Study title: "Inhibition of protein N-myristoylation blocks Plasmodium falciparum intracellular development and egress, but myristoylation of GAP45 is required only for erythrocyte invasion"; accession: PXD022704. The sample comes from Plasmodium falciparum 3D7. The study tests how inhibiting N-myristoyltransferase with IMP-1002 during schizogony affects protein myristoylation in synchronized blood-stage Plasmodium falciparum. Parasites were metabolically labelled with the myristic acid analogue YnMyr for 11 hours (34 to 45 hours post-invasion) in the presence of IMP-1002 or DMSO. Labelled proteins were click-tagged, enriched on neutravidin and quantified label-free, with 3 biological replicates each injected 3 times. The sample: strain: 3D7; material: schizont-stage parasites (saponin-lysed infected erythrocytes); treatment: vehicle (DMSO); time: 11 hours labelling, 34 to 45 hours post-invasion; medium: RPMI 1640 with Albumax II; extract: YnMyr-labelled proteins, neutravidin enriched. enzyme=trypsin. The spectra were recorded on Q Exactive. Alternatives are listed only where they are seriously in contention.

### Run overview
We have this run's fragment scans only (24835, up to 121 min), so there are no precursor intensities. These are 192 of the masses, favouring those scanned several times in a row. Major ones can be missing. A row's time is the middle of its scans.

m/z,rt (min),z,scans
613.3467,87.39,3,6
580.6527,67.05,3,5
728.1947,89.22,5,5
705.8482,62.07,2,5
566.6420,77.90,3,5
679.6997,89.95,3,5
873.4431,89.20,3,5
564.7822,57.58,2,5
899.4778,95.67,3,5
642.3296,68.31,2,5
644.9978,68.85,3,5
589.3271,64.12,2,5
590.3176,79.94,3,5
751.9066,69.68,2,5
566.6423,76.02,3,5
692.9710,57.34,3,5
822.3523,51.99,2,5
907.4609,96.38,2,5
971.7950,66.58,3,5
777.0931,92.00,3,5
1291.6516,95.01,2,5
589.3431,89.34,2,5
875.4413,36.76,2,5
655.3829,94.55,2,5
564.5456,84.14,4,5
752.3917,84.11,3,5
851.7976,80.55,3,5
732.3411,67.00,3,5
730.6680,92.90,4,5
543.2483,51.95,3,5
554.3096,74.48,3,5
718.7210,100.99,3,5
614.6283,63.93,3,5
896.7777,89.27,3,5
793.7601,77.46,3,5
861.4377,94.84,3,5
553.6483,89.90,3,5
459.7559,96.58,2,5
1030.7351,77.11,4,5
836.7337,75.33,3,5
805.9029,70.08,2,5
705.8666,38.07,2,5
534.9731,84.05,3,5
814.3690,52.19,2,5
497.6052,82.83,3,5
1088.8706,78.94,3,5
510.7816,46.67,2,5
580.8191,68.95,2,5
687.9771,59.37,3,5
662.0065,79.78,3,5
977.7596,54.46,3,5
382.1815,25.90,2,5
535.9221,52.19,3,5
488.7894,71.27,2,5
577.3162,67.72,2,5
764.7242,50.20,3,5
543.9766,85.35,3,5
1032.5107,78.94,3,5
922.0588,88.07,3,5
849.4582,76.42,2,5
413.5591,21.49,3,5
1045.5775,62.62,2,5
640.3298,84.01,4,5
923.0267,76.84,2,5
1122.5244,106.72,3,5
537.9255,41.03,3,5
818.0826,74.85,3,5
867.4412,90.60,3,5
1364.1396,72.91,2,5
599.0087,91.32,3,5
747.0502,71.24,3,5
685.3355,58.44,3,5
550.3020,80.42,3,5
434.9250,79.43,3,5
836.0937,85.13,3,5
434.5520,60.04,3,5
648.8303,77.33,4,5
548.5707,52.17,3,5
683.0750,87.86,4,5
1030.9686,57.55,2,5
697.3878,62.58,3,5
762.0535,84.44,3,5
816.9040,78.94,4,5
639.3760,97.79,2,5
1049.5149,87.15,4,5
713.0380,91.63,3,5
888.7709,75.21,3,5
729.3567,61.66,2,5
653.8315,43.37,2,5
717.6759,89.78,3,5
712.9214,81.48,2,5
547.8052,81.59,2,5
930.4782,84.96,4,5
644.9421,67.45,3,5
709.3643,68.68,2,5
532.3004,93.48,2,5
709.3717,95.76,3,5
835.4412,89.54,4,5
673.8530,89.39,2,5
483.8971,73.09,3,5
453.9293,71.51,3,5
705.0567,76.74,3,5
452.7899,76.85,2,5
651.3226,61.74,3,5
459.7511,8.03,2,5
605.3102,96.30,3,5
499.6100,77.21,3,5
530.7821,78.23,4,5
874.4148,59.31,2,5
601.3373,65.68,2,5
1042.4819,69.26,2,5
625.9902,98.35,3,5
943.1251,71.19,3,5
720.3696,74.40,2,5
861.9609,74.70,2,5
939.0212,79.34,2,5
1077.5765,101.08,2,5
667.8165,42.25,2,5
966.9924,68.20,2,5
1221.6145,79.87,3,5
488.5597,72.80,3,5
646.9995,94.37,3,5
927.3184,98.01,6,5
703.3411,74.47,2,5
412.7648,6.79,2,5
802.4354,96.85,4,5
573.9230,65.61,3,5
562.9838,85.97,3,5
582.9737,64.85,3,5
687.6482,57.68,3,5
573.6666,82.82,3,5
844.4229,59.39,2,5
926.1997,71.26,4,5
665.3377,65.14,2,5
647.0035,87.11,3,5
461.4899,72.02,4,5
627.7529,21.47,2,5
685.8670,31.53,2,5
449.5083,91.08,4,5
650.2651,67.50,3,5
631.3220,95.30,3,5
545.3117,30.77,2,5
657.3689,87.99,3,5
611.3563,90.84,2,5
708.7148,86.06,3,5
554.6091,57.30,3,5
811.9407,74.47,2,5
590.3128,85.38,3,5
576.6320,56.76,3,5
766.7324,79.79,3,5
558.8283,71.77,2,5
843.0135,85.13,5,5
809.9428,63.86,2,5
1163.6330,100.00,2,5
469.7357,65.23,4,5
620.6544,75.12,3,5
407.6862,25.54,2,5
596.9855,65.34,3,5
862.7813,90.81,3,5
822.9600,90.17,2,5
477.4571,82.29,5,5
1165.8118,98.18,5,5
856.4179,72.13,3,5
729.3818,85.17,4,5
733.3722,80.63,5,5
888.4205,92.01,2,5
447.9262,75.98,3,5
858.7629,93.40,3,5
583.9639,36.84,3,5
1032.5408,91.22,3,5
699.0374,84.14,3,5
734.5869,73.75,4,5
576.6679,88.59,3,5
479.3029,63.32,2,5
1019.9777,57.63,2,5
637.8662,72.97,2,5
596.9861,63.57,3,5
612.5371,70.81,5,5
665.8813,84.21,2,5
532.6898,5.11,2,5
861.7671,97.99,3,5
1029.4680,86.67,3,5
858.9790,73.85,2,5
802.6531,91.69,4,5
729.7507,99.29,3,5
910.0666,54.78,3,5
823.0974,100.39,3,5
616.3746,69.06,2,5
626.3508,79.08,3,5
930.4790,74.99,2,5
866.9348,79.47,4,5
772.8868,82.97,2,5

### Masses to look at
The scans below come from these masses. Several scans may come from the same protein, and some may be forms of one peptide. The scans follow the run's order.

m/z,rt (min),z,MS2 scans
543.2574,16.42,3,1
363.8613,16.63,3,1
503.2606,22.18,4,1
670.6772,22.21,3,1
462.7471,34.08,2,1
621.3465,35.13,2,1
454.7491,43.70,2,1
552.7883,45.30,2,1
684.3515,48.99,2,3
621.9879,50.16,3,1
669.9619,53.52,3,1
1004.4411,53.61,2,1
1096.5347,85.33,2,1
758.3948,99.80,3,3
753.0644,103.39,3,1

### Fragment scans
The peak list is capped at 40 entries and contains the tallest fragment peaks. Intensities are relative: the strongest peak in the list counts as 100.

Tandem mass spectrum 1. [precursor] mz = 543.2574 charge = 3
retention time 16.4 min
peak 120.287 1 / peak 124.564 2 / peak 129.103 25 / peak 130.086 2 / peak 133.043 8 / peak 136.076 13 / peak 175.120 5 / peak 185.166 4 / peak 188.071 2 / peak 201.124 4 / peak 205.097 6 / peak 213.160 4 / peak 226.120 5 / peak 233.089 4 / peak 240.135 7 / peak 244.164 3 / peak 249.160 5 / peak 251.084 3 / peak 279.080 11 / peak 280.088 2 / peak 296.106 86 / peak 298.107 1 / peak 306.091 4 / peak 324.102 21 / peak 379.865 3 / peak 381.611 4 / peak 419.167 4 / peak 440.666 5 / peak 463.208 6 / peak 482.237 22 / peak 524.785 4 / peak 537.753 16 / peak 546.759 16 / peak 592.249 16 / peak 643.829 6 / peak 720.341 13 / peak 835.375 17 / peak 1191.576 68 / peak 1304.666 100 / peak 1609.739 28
Sequence: C[Carbamidomethyl]YIVEKDKEQC[Carbamidomethyl]R
Confidence: high
Lower-ranked matches: n/a
Fragment annotation: [(133.04, "a(1)+"), (136.08, "imm(Y)"), (175.12, "y(1)+"), (185.17, "IV-CO internal"), (213.16, "IV internal"), (296.11, "a(2)+"), (306.09, "b(2)-H2O+"), (324.10, "b(2)+"), (463.21, "y(3)+"), (482.24, "y(7)++"), (537.75, "y(8)-H2O++"), (546.76, "y(8)++"), (592.25, "y(4)+"), (643.83, "y(10)-H2O++"), (720.34, "y(5)+"), (835.38, "y(6)+"), (1191.58, "y(9)+"), (1304.67, "y(10)+")]

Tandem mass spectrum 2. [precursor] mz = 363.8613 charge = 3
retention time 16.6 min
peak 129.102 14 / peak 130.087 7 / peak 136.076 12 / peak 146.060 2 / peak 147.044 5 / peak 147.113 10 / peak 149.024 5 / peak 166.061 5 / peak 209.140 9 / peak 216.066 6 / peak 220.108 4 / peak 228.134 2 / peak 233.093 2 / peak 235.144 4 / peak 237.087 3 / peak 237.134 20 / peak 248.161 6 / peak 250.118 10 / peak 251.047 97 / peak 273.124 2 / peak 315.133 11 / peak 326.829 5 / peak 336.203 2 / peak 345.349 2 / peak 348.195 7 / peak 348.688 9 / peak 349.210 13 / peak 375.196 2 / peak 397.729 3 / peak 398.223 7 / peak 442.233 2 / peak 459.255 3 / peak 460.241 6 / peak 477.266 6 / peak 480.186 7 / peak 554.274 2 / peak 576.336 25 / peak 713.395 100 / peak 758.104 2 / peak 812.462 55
Sequence: NYVHVQTTK
Confidence: high
Lower-ranked matches: n/a
Fragment annotation: [(129.10, "y(1)-H2O+"), (130.09, "y(1)-NH3+"), (136.08, "imm(Y)"), (147.11, "y(1)+"), (209.14, "VH-CO internal"), (228.13, "VQ internal"), (237.13, "VH internal"), (248.16, "y(2)+"), (250.12, "a(2)+"), (336.20, "VHV internal"), (348.20, "y(6)-H2O++"), (348.69, "y(6)-NH3++"), (349.21, "y(3)+"), (397.73, "y(7)-H2O++"), (398.22, "y(7)-NH3++"), (459.26, "y(4)-H2O+"), (460.24, "y(4)-NH3+"), (477.27, "y(4)+"), (576.34, "y(5)+"), (713.40, "y(6)+"), (812.46, "y(7)+")]

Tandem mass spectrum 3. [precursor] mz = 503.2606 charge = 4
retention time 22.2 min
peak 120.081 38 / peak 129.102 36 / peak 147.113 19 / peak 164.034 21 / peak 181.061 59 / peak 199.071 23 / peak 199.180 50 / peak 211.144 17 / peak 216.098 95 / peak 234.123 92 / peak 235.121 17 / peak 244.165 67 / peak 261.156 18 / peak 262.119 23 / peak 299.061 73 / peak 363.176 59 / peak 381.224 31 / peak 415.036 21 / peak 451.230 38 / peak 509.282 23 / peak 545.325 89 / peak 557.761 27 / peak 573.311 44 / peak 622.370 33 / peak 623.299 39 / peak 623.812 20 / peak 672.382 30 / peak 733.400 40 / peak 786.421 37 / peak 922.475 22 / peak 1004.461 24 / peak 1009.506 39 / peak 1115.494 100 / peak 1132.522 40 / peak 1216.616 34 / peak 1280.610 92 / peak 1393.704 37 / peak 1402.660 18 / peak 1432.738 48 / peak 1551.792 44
Sequence: SQPQHPLVNSGDQLQHPK
Confidence: high
Lower-ranked matches: n/a
Fragment annotation: [(129.10, "y(1)-H2O+"), (147.11, "y(1)+"), (199.07, "b(2)-NH3+"), (216.10, "b(2)+"), (244.17, "y(2)+"), (363.18, "PQH internal"), (381.22, "y(3)+"), (509.28, "y(4)+"), (573.31, "PQHPL internal"), (622.37, "y(5)+"), (672.38, "PQHPLV internal"), (733.40, "y(6)-NH3+"), (922.48, "y(8)+"), (1009.51, "y(9)+"), (1551.79, "y(14)-H2O+")]

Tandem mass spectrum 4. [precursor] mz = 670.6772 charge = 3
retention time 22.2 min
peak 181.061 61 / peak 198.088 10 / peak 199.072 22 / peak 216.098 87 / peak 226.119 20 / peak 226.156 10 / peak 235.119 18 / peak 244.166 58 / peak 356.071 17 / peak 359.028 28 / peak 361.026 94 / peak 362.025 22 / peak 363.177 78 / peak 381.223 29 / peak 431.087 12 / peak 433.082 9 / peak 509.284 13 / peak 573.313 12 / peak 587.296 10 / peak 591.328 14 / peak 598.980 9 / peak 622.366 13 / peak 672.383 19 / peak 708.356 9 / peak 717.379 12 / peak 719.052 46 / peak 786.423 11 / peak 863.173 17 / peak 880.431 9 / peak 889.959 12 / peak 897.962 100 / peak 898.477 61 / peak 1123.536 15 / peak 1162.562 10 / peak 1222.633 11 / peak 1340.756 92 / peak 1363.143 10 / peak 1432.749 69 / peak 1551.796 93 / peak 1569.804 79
Same neutral mass as scan 3, at another charge and at about the same time. Shared peaks include scan 3's b(2)+, y(2)+, y(3)+, y(4)+ and y(5)+.
Sequence: SQPQHPLVNSGDQLQHPK
Confidence: high
Lower-ranked matches: n/a
Fragment annotation: [(198.09, "b(2)-H2O+"), (199.07, "b(2)-NH3+"), (216.10, "b(2)+"), (226.12, "QP internal"), (226.16, "y(2)-H2O+"), (235.12, "HP internal"), (244.17, "y(2)+"), (363.18, "PQH internal"), (381.22, "y(3)+"), (509.28, "y(4)+"), (573.31, "PQHPL internal"), (598.98, "y(16)+++"), (622.37, "y(5)+"), (672.38, "PQHPLV internal"), (708.36, "y(13)-NH3++"), (897.96, "y(16)++"), (1123.54, "y(10)+"), (1222.63, "y(11)+"), (1432.75, "y(13)+"), (1551.80, "y(14)-H2O+"), (1569.80, "y(14)+")]

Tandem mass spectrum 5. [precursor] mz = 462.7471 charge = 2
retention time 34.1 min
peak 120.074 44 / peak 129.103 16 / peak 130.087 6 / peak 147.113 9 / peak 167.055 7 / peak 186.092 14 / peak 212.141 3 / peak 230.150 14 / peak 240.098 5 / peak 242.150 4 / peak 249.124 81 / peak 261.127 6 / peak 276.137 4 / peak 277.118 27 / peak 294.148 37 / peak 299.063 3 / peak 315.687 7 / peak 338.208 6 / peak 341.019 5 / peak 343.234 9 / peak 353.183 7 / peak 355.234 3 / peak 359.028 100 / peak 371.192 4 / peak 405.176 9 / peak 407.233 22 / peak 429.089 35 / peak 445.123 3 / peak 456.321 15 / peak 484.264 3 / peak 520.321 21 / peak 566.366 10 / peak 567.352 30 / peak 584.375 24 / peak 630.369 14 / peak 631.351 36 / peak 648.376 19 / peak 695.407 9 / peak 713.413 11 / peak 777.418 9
Sequence: FEQLIM[Oxidation]K
Confidence: high
Lower-ranked matches: n/a
Fragment annotation: [(129.10, "y(1)-H2O+"), (130.09, "y(1)-NH3+"), (147.11, "y(1)+"), (230.15, "y(2)-CH4SO+"), (249.12, "a(2)+"), (276.14, "y(2)-H2O+"), (277.12, "b(2)+"), (294.15, "y(2)+"), (343.23, "y(3)-CH4SO+"), (353.18, "EQL-H2O internal"), (355.23, "QLI internal"), (371.19, "EQL internal"), (405.18, "b(3)+"), (407.23, "y(3)+"), (456.32, "y(4)-CH4SO+"), (520.32, "y(4)+"), (584.38, "y(5)-CH4SO+"), (631.35, "b(5)+"), (648.38, "y(5)+"), (777.42, "y(6)+")]

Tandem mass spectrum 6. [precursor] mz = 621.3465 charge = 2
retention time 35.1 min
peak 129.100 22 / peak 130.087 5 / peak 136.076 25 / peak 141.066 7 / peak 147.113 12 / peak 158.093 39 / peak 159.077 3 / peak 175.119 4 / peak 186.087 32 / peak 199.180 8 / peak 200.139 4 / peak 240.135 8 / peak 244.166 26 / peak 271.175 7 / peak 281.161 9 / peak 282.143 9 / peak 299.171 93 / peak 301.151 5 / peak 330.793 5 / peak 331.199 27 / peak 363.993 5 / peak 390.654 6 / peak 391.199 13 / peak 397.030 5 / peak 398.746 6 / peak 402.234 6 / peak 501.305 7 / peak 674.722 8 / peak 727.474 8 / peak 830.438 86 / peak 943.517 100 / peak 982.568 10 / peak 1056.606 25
Sequence: NALLNSQVASPK
Confidence: high
Lower-ranked matches: n/a
Fragment annotation: [(130.09, "y(1)-NH3+"), (141.07, "AS-H2O internal"), (147.11, "y(1)+"), (158.09, "a(2)+"), (159.08, "AS internal"), (186.09, "b(2)+"), (244.17, "y(2)+"), (271.18, "a(3)+"), (281.16, "b(3)-H2O+"), (282.14, "b(3)-NH3+"), (299.17, "b(3)+"), (331.20, "y(3)+"), (402.23, "y(4)+"), (501.31, "y(5)+"), (830.44, "y(8)+"), (943.52, "y(9)+"), (1056.61, "y(10)+")]

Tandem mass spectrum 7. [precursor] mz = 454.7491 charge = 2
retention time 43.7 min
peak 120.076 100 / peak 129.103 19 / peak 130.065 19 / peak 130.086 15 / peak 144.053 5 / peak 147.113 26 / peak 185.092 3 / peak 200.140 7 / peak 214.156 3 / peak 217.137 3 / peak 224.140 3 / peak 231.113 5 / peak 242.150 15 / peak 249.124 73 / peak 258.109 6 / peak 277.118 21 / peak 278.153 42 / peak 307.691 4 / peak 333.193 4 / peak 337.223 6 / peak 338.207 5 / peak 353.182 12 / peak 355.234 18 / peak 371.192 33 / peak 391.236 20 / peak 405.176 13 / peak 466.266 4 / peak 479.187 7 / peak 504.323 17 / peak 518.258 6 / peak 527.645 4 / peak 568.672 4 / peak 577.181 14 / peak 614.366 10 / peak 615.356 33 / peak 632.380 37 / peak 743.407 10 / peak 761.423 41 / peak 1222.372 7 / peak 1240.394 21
Relative to scan 5, the neutral mass is about 16.00 Da lighter. The peaks in common include scan 5's b(2)+, b(3)+ and y(1)+. Moved by the same mass: scan 5's y(2)+ to 278.15, y(3)+ to 391.24, y(4)+ to 504.32, y(5)+ to 632.38, y(6)+ to 761.42.
Sequence: FEQLIMK
Confidence: high
Lower-ranked matches: n/a
Fragment annotation: [(129.10, "y(1)-H2O+"), (130.09, "y(1)-NH3+"), (147.11, "y(1)+"), (214.16, "QL-CO internal"), (242.15, "QL internal"), (249.12, "a(2)+"), (258.11, "EQ internal"), (277.12, "b(2)+"), (278.15, "y(2)+"), (353.18, "EQL-H2O internal"), (355.23, "QLI internal"), (371.19, "EQL internal"), (391.24, "y(3)+"), (405.18, "b(3)+"), (504.32, "y(4)+"), (518.26, "b(4)+"), (615.36, "y(5)-NH3+"), (632.38, "y(5)+"), (743.41, "y(6)-H2O+"), (761.42, "y(6)+")]

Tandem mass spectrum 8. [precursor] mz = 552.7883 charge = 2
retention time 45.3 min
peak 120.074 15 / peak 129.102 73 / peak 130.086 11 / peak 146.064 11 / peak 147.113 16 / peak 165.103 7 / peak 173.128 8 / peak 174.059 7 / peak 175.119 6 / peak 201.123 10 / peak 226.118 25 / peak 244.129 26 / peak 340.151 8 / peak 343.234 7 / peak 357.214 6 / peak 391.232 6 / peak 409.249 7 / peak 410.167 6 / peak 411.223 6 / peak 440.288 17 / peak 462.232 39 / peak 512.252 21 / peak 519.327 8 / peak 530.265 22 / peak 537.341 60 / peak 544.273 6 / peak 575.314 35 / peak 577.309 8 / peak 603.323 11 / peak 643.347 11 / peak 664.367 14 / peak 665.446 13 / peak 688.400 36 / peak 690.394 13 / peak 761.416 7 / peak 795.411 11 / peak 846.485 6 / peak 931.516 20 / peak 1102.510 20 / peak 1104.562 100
Sequence: [Acetyl]-MDKLISNNK
Confidence: high
Lower-ranked matches: n/a
Fragment annotation: [(129.10, "y(1)-H2O+"), (130.09, "y(1)-NH3+"), (146.06, "a(1)+"), (147.11, "y(1)+"), (174.06, "b(1)+"), (244.13, "y(2)-NH3+"), (357.21, "DKL internal"), (462.23, "y(4)+"), (512.25, "b(4)-H2O+"), (530.27, "b(4)+"), (544.27, "prec-NH3++"), (575.31, "y(5)+"), (643.35, "b(5)+"), (688.40, "y(6)+"), (931.52, "y(8)+")]

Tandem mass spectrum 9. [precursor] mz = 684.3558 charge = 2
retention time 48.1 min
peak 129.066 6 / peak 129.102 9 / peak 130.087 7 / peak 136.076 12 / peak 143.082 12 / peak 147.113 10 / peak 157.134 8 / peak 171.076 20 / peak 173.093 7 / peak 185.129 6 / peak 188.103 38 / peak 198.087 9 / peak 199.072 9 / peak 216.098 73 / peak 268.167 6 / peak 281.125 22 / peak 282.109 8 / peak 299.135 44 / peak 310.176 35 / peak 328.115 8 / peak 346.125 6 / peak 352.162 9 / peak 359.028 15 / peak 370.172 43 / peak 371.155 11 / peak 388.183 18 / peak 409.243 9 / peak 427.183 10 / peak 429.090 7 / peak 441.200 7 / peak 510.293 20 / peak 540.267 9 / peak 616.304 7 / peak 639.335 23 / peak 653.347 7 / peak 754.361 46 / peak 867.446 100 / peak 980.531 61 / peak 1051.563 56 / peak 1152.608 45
Sequence: NTTAIIDETVYK
Confidence: high
Lower-ranked matches: n/a
Fragment annotation: [(129.10, "y(1)-H2O+"), (130.09, "y(1)-NH3+"), (136.08, "imm(Y)"), (147.11, "y(1)+"), (157.13, "AI-CO internal"), (173.09, "TA internal"), (185.13, "AI internal"), (188.10, "a(2)+"), (198.09, "b(2)-H2O+"), (199.07, "b(2)-NH3+"), (216.10, "b(2)+"), (299.14, "b(3)-H2O+"), (310.18, "y(2)+"), (328.12, "DET-H2O internal"), (346.13, "DET internal"), (370.17, "b(4)-H2O+"), (371.16, "b(4)-NH3+"), (388.18, "b(4)+"), (409.24, "y(3)+"), (510.29, "y(4)+"), (639.34, "y(5)+"), (754.36, "y(6)+"), (867.45, "y(7)+"), (980.53, "y(8)+"), (1051.56, "y(9)+"), (1152.61, "y(10)+")]

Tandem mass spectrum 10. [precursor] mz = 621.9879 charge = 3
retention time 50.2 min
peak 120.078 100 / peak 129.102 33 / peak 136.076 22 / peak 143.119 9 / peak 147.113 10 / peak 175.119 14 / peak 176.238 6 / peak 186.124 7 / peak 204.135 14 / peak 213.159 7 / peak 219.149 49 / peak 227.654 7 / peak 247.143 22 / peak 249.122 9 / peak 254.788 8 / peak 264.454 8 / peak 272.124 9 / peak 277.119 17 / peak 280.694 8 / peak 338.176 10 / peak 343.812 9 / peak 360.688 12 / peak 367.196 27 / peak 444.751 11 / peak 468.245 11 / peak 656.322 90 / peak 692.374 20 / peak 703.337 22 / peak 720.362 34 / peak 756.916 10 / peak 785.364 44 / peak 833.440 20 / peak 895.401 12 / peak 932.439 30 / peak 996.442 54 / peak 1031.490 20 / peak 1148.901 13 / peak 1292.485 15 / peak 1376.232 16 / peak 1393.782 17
Sequence: SKYQNVLVFESTTYGK
Confidence: high
Lower-ranked matches: n/a
Fragment annotation: [(120.08, "imm(F)"), (129.10, "y(1)-H2O+"), (136.08, "imm(Y)"), (147.11, "y(1)+"), (186.12, "y(2)-H2O+"), (204.14, "y(2)+"), (213.16, "VL internal"), (219.15, "VF-CO internal"), (247.14, "VF internal"), (249.12, "FE-CO internal"), (277.12, "FE internal"), (360.69, "b(6)++"), (367.20, "y(3)+"), (468.25, "y(4)+"), (656.32, "y(6)+"), (692.37, "a(6)+"), (703.34, "b(6)-NH3+"), (720.36, "b(6)+"), (785.36, "y(7)+"), (833.44, "b(7)+"), (932.44, "y(8)+"), (1031.49, "y(9)+")]

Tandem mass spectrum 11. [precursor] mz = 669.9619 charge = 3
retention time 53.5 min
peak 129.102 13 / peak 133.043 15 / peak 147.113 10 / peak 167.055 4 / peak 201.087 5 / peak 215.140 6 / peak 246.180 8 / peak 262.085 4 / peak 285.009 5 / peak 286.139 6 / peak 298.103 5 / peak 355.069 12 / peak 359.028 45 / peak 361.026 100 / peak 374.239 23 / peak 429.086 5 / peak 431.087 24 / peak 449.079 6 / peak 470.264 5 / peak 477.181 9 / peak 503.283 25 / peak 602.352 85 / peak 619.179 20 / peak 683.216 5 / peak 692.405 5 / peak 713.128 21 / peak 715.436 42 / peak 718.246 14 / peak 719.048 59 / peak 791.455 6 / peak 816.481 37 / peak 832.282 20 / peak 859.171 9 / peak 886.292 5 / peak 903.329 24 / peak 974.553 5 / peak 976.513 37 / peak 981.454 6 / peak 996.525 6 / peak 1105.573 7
Sequence: NN[Deamidated]GGC[Carbamidomethyl]DVNAEC[Carbamidomethyl]TIVEGAVK
Confidence: medium
Lower-ranked matches: N[Deamidated]NGGC[Carbamidomethyl]DVNAEC[Carbamidomethyl]TIVEGAVK [very low]
The site of the modification is ambiguous.
Fragment annotation, assuming the first: [(129.10, "y(1)-H2O+"), (133.04, "imm(C(cam))"), (147.11, "y(1)+"), (201.09, "AE internal"), (215.14, "TI internal"), (246.18, "y(2)+"), (262.09, "C[Carbamidomethyl]T internal"), (286.14, "VEG internal"), (374.24, "y(4)+"), (503.28, "y(5)+"), (602.35, "y(6)+"), (619.18, "b(6)+"), (715.44, "y(7)+"), (718.25, "b(7)+"), (816.48, "y(8)+"), (832.28, "b(8)+"), (886.29, "b(9)-NH3+"), (903.33, "b(9)+"), (976.51, "y(9)+")]

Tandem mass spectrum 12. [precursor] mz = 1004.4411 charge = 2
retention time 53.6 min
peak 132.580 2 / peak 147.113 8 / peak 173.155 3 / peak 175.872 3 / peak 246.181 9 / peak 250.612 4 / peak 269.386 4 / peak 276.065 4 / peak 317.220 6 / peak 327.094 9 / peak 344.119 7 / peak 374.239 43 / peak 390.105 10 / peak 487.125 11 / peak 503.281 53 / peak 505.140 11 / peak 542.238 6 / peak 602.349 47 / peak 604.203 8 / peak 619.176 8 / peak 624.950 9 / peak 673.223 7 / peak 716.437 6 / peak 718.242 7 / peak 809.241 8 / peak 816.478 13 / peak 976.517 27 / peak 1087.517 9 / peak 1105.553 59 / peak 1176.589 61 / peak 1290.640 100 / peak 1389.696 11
Sequence: NN[Deamidated]GGC[Carbamidomethyl]DVNAEC[Carbamidomethyl]TIVEGAVK
Confidence: fairly high
Lower-ranked matches: N[Deamidated]NGGC[Carbamidomethyl]DVNAEC[Carbamidomethyl]TIVEGAVK [very low]
The site of the modification is ambiguous.
Fragment annotation, assuming the first: [(147.11, "y(1)+"), (246.18, "y(2)+"), (276.07, "C[Carbamidomethyl]D internal"), (317.22, "y(3)+"), (327.09, "b(4)-NH3+"), (344.12, "b(4)+"), (374.24, "y(4)+"), (390.11, "N[Deamidated]GGC[Carbamidomethyl] internal"), (487.13, "b(5)-NH3+"), (503.28, "y(5)+"), (602.35, "y(6)+"), (619.18, "b(6)+"), (718.24, "b(7)+"), (816.48, "y(8)+"), (976.52, "y(9)+"), (1105.55, "y(10)+"), (1176.59, "y(11)+"), (1290.64, "y(12)+"), (1389.70, "y(13)+")]

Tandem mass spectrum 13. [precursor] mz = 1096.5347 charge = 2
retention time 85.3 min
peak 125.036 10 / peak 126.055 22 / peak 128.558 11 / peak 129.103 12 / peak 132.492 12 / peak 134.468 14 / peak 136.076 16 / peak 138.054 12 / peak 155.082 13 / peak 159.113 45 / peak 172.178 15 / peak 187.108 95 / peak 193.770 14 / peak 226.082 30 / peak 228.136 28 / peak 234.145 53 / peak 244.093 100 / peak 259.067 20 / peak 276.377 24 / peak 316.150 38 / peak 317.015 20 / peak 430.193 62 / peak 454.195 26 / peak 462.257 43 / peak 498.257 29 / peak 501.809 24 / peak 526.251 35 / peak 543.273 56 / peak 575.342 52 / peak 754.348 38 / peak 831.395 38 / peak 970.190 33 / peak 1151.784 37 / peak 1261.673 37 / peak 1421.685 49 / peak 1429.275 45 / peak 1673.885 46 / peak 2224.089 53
Sequence: SVENIDIC[Carbamidomethyl]EIDETVIEVSK
Confidence: high
Lower-ranked matches: n/a
Fragment annotation: [(129.10, "y(1)-H2O+"), (159.11, "a(2)+"), (187.11, "b(2)+"), (226.08, "EN-H2O internal"), (228.14, "NI internal"), (234.15, "y(2)+"), (244.09, "EN internal"), (316.15, "b(3)+"), (430.19, "b(4)+"), (462.26, "y(4)+"), (526.25, "b(5)-NH3+"), (543.27, "b(5)+"), (575.34, "y(5)+"), (1421.69, "y(12)+")]

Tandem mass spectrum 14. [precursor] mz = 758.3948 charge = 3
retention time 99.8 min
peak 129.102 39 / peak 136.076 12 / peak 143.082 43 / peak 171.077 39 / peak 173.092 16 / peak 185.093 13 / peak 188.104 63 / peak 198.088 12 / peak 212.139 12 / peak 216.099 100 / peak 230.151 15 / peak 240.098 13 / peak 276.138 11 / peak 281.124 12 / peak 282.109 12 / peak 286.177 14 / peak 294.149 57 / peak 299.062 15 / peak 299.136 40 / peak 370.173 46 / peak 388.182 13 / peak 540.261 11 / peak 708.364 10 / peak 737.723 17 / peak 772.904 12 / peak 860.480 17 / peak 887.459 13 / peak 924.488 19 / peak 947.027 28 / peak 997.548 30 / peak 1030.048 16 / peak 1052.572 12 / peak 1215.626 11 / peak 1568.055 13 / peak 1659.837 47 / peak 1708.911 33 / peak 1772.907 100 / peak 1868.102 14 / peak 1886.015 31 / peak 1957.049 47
Relative to scan 9, this peptide measures about 905.47 Da heavier. The peaks in common include that scan's b(2)+ and b(4)+. Moved by the same mass: that scan's y(1)+ to 1052.57 (y(8)+ here), y(2)+ to 1215.63 (y(9)+ here), y(6)+ to 1659.84 (y(13)+ here), y(7)+ to 1772.91 (y(14)+ here), y(8)+ to 1886.02 (y(15)+ here).
Sequence: NTTAIIDETVYKFEQLIM[Oxidation]K
Confidence: high
Lower-ranked matches: n/a
Fragment annotation: [(129.10, "y(1)-H2O+"), (136.08, "imm(Y)"), (173.09, "TA internal"), (188.10, "a(2)+"), (198.09, "b(2)-H2O+"), (216.10, "b(2)+"), (230.15, "y(2)-CH4SO+"), (276.14, "y(2)-H2O+"), (286.18, "TAI internal"), (294.15, "y(2)+"), (299.14, "b(3)-H2O+"), (370.17, "b(4)-H2O+"), (388.18, "b(4)+"), (772.90, "y(12)++"), (924.49, "y(7)+"), (1052.57, "y(8)+"), (1215.63, "y(9)+"), (1659.84, "y(13)+"), (1708.91, "y(14)-CH4SO+"), (1772.91, "y(14)+"), (1886.02, "y(15)+"), (1957.05, "y(16)+")]

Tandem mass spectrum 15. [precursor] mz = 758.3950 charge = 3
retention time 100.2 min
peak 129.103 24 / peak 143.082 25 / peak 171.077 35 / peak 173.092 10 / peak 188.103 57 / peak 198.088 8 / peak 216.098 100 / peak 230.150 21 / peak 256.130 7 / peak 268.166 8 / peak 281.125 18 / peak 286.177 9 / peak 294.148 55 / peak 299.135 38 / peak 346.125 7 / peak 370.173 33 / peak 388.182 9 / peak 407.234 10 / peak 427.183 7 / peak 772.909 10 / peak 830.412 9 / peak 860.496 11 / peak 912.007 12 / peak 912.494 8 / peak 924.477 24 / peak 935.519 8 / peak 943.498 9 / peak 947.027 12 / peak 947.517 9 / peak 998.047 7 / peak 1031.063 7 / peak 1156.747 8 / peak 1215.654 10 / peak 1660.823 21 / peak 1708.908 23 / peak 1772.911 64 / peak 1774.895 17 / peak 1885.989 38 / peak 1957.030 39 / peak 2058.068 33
The same precursor as scan 14 and at about the same time. Recurring here: scan 14's b(2)+, b(4)+, y(2)+, y(7)+, y(12)++, y(14)+, y(15)+ and y(16)+.
Sequence: NTTAIIDETVYKFEQLIM[Oxidation]K
Confidence: high
Lower-ranked matches: n/a
Fragment annotation: [(129.10, "y(1)-H2O+"), (173.09, "TA internal"), (188.10, "a(2)+"), (198.09, "b(2)-H2O+"), (216.10, "b(2)+"), (230.15, "y(2)-CH4SO+"), (268.17, "TAI-H2O internal"), (286.18, "TAI internal"), (294.15, "y(2)+"), (299.14, "b(3)-H2O+"), (346.13, "DET internal"), (370.17, "b(4)-H2O+"), (388.18, "b(4)+"), (407.23, "y(3)+"), (772.91, "y(12)++"), (830.41, "y(13)++"), (924.48, "y(7)+"), (943.50, "y(15)++"), (1215.65, "y(9)+"), (1708.91, "y(14)-CH4SO+"), (1772.91, "y(14)+"), (1885.99, "y(15)+"), (1957.03, "y(16)+"), (2058.07, "y(17)+")]

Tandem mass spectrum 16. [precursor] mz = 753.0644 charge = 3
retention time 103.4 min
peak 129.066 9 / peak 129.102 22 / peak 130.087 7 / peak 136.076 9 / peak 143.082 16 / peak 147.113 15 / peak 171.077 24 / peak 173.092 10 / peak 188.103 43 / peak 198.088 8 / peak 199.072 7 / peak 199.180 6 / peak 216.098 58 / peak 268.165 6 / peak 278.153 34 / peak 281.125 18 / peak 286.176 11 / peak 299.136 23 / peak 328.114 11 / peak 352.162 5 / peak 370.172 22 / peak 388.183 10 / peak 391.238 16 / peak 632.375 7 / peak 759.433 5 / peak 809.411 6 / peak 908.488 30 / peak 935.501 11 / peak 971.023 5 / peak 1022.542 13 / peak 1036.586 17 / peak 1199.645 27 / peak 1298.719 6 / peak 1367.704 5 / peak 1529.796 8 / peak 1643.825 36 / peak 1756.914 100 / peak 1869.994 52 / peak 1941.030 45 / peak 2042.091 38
Relative to scan 14, the neutral mass is about 15.99 Da lighter. The peaks in common include scan 14's b(2)+ and b(4)+. Shifted by that mass: scan 14's y(2)+ to 278.15, y(7)+ to 908.49, y(8)+ to 1036.59, y(9)+ to 1199.65, y(13)+ to 1643.83.
Sequence: NTTAIIDETVYKFEQLIMK
Confidence: high
Lower-ranked matches: n/a
Fragment annotation: [(129.10, "y(1)-H2O+"), (130.09, "y(1)-NH3+"), (136.08, "imm(Y)"), (147.11, "y(1)+"), (173.09, "TA internal"), (188.10, "a(2)+"), (198.09, "b(2)-H2O+"), (199.07, "b(2)-NH3+"), (216.10, "b(2)+"), (268.17, "TAI-H2O internal"), (278.15, "y(2)+"), (286.18, "TAI internal"), (299.14, "b(3)-H2O+"), (370.17, "b(4)-H2O+"), (388.18, "b(4)+"), (391.24, "y(3)+"), (632.38, "y(5)+"), (908.49, "y(7)+"), (935.50, "y(15)++"), (971.02, "y(16)++"), (1036.59, "y(8)+"), (1199.65, "y(9)+"), (1298.72, "y(10)+"), (1643.83, "y(13)+"), (1756.91, "y(14)+"), (1869.99, "y(15)+"), (1941.03, "y(16)+"), (2042.09, "y(17)+")]

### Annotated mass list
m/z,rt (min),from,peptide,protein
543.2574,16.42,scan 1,C[Carbamidomethyl]YIVEKDKEQC[Carbamidomethyl]R,Merozoite surface protein 10 (C6KT44)
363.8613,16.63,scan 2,NYVHVQTTK,Dolichyl-diphosphooligosaccharide--protein glycosyltransferase subunit 1 (O77351)
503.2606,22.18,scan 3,SQPQHPLVNSGDQLQHPK,Merozoite surface protein 10 (C6KT44)
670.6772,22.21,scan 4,SQPQHPLVNSGDQLQHPK,Merozoite surface protein 10 (C6KT44)
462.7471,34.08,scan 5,FEQLIM[Oxidation]K,Merozoite surface protein 10 (C6KT44)
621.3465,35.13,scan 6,NALLNSQVASPK,Merozoite surface protein 10 (C6KT44)
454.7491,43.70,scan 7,FEQLIMK,Merozoite surface protein 10 (C6KT44)
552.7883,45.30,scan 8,[Acetyl]-MDKLISNNK,Spermidine synthase (Q8II73)
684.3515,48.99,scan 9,NTTAIIDETVYK,Merozoite surface protein 10 (C6KT44)
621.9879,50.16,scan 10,SKYQNVLVFESTTYGK,Spermidine synthase (Q8II73)
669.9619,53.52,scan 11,NN[Deamidated]GGC[Carbamidomethyl]DVNAEC[Carbamidomethyl]TIVEGAVK (site uncertain),Merozoite surface protein 10 (C6KT44)
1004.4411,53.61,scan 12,NN[Deamidated]GGC[Carbamidomethyl]DVNAEC[Carbamidomethyl]TIVEGAVK (site uncertain),Merozoite surface protein 10 (C6KT44)
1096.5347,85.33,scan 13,SVENIDIC[Carbamidomethyl]EIDETVIEVSK,Spermidine synthase (Q8II73)
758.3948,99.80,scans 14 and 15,NTTAIIDETVYKFEQLIM[Oxidation]K,Merozoite surface protein 10 (C6KT44)
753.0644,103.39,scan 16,NTTAIIDETVYKFEQLIMK,Merozoite surface protein 10 (C6KT44)

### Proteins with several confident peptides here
- Scans 1, 3, 4, 5, 6, 7, 9, 11, 12, 14, 15 and 16: 7 peptides of Merozoite surface protein 10 (PF3D7_0620400, C6KT44). These scans cover residues 323-334, 341-358, 380-398, 429-440 and 467-485 of its 525 residues.
- Scans 8, 10 and 13: 3 peptides of Spermidine synthase (PF3D7_1129000, Q8II73). These scans cover residues 1-9, 69-84 and 139-157 of its 321 residues.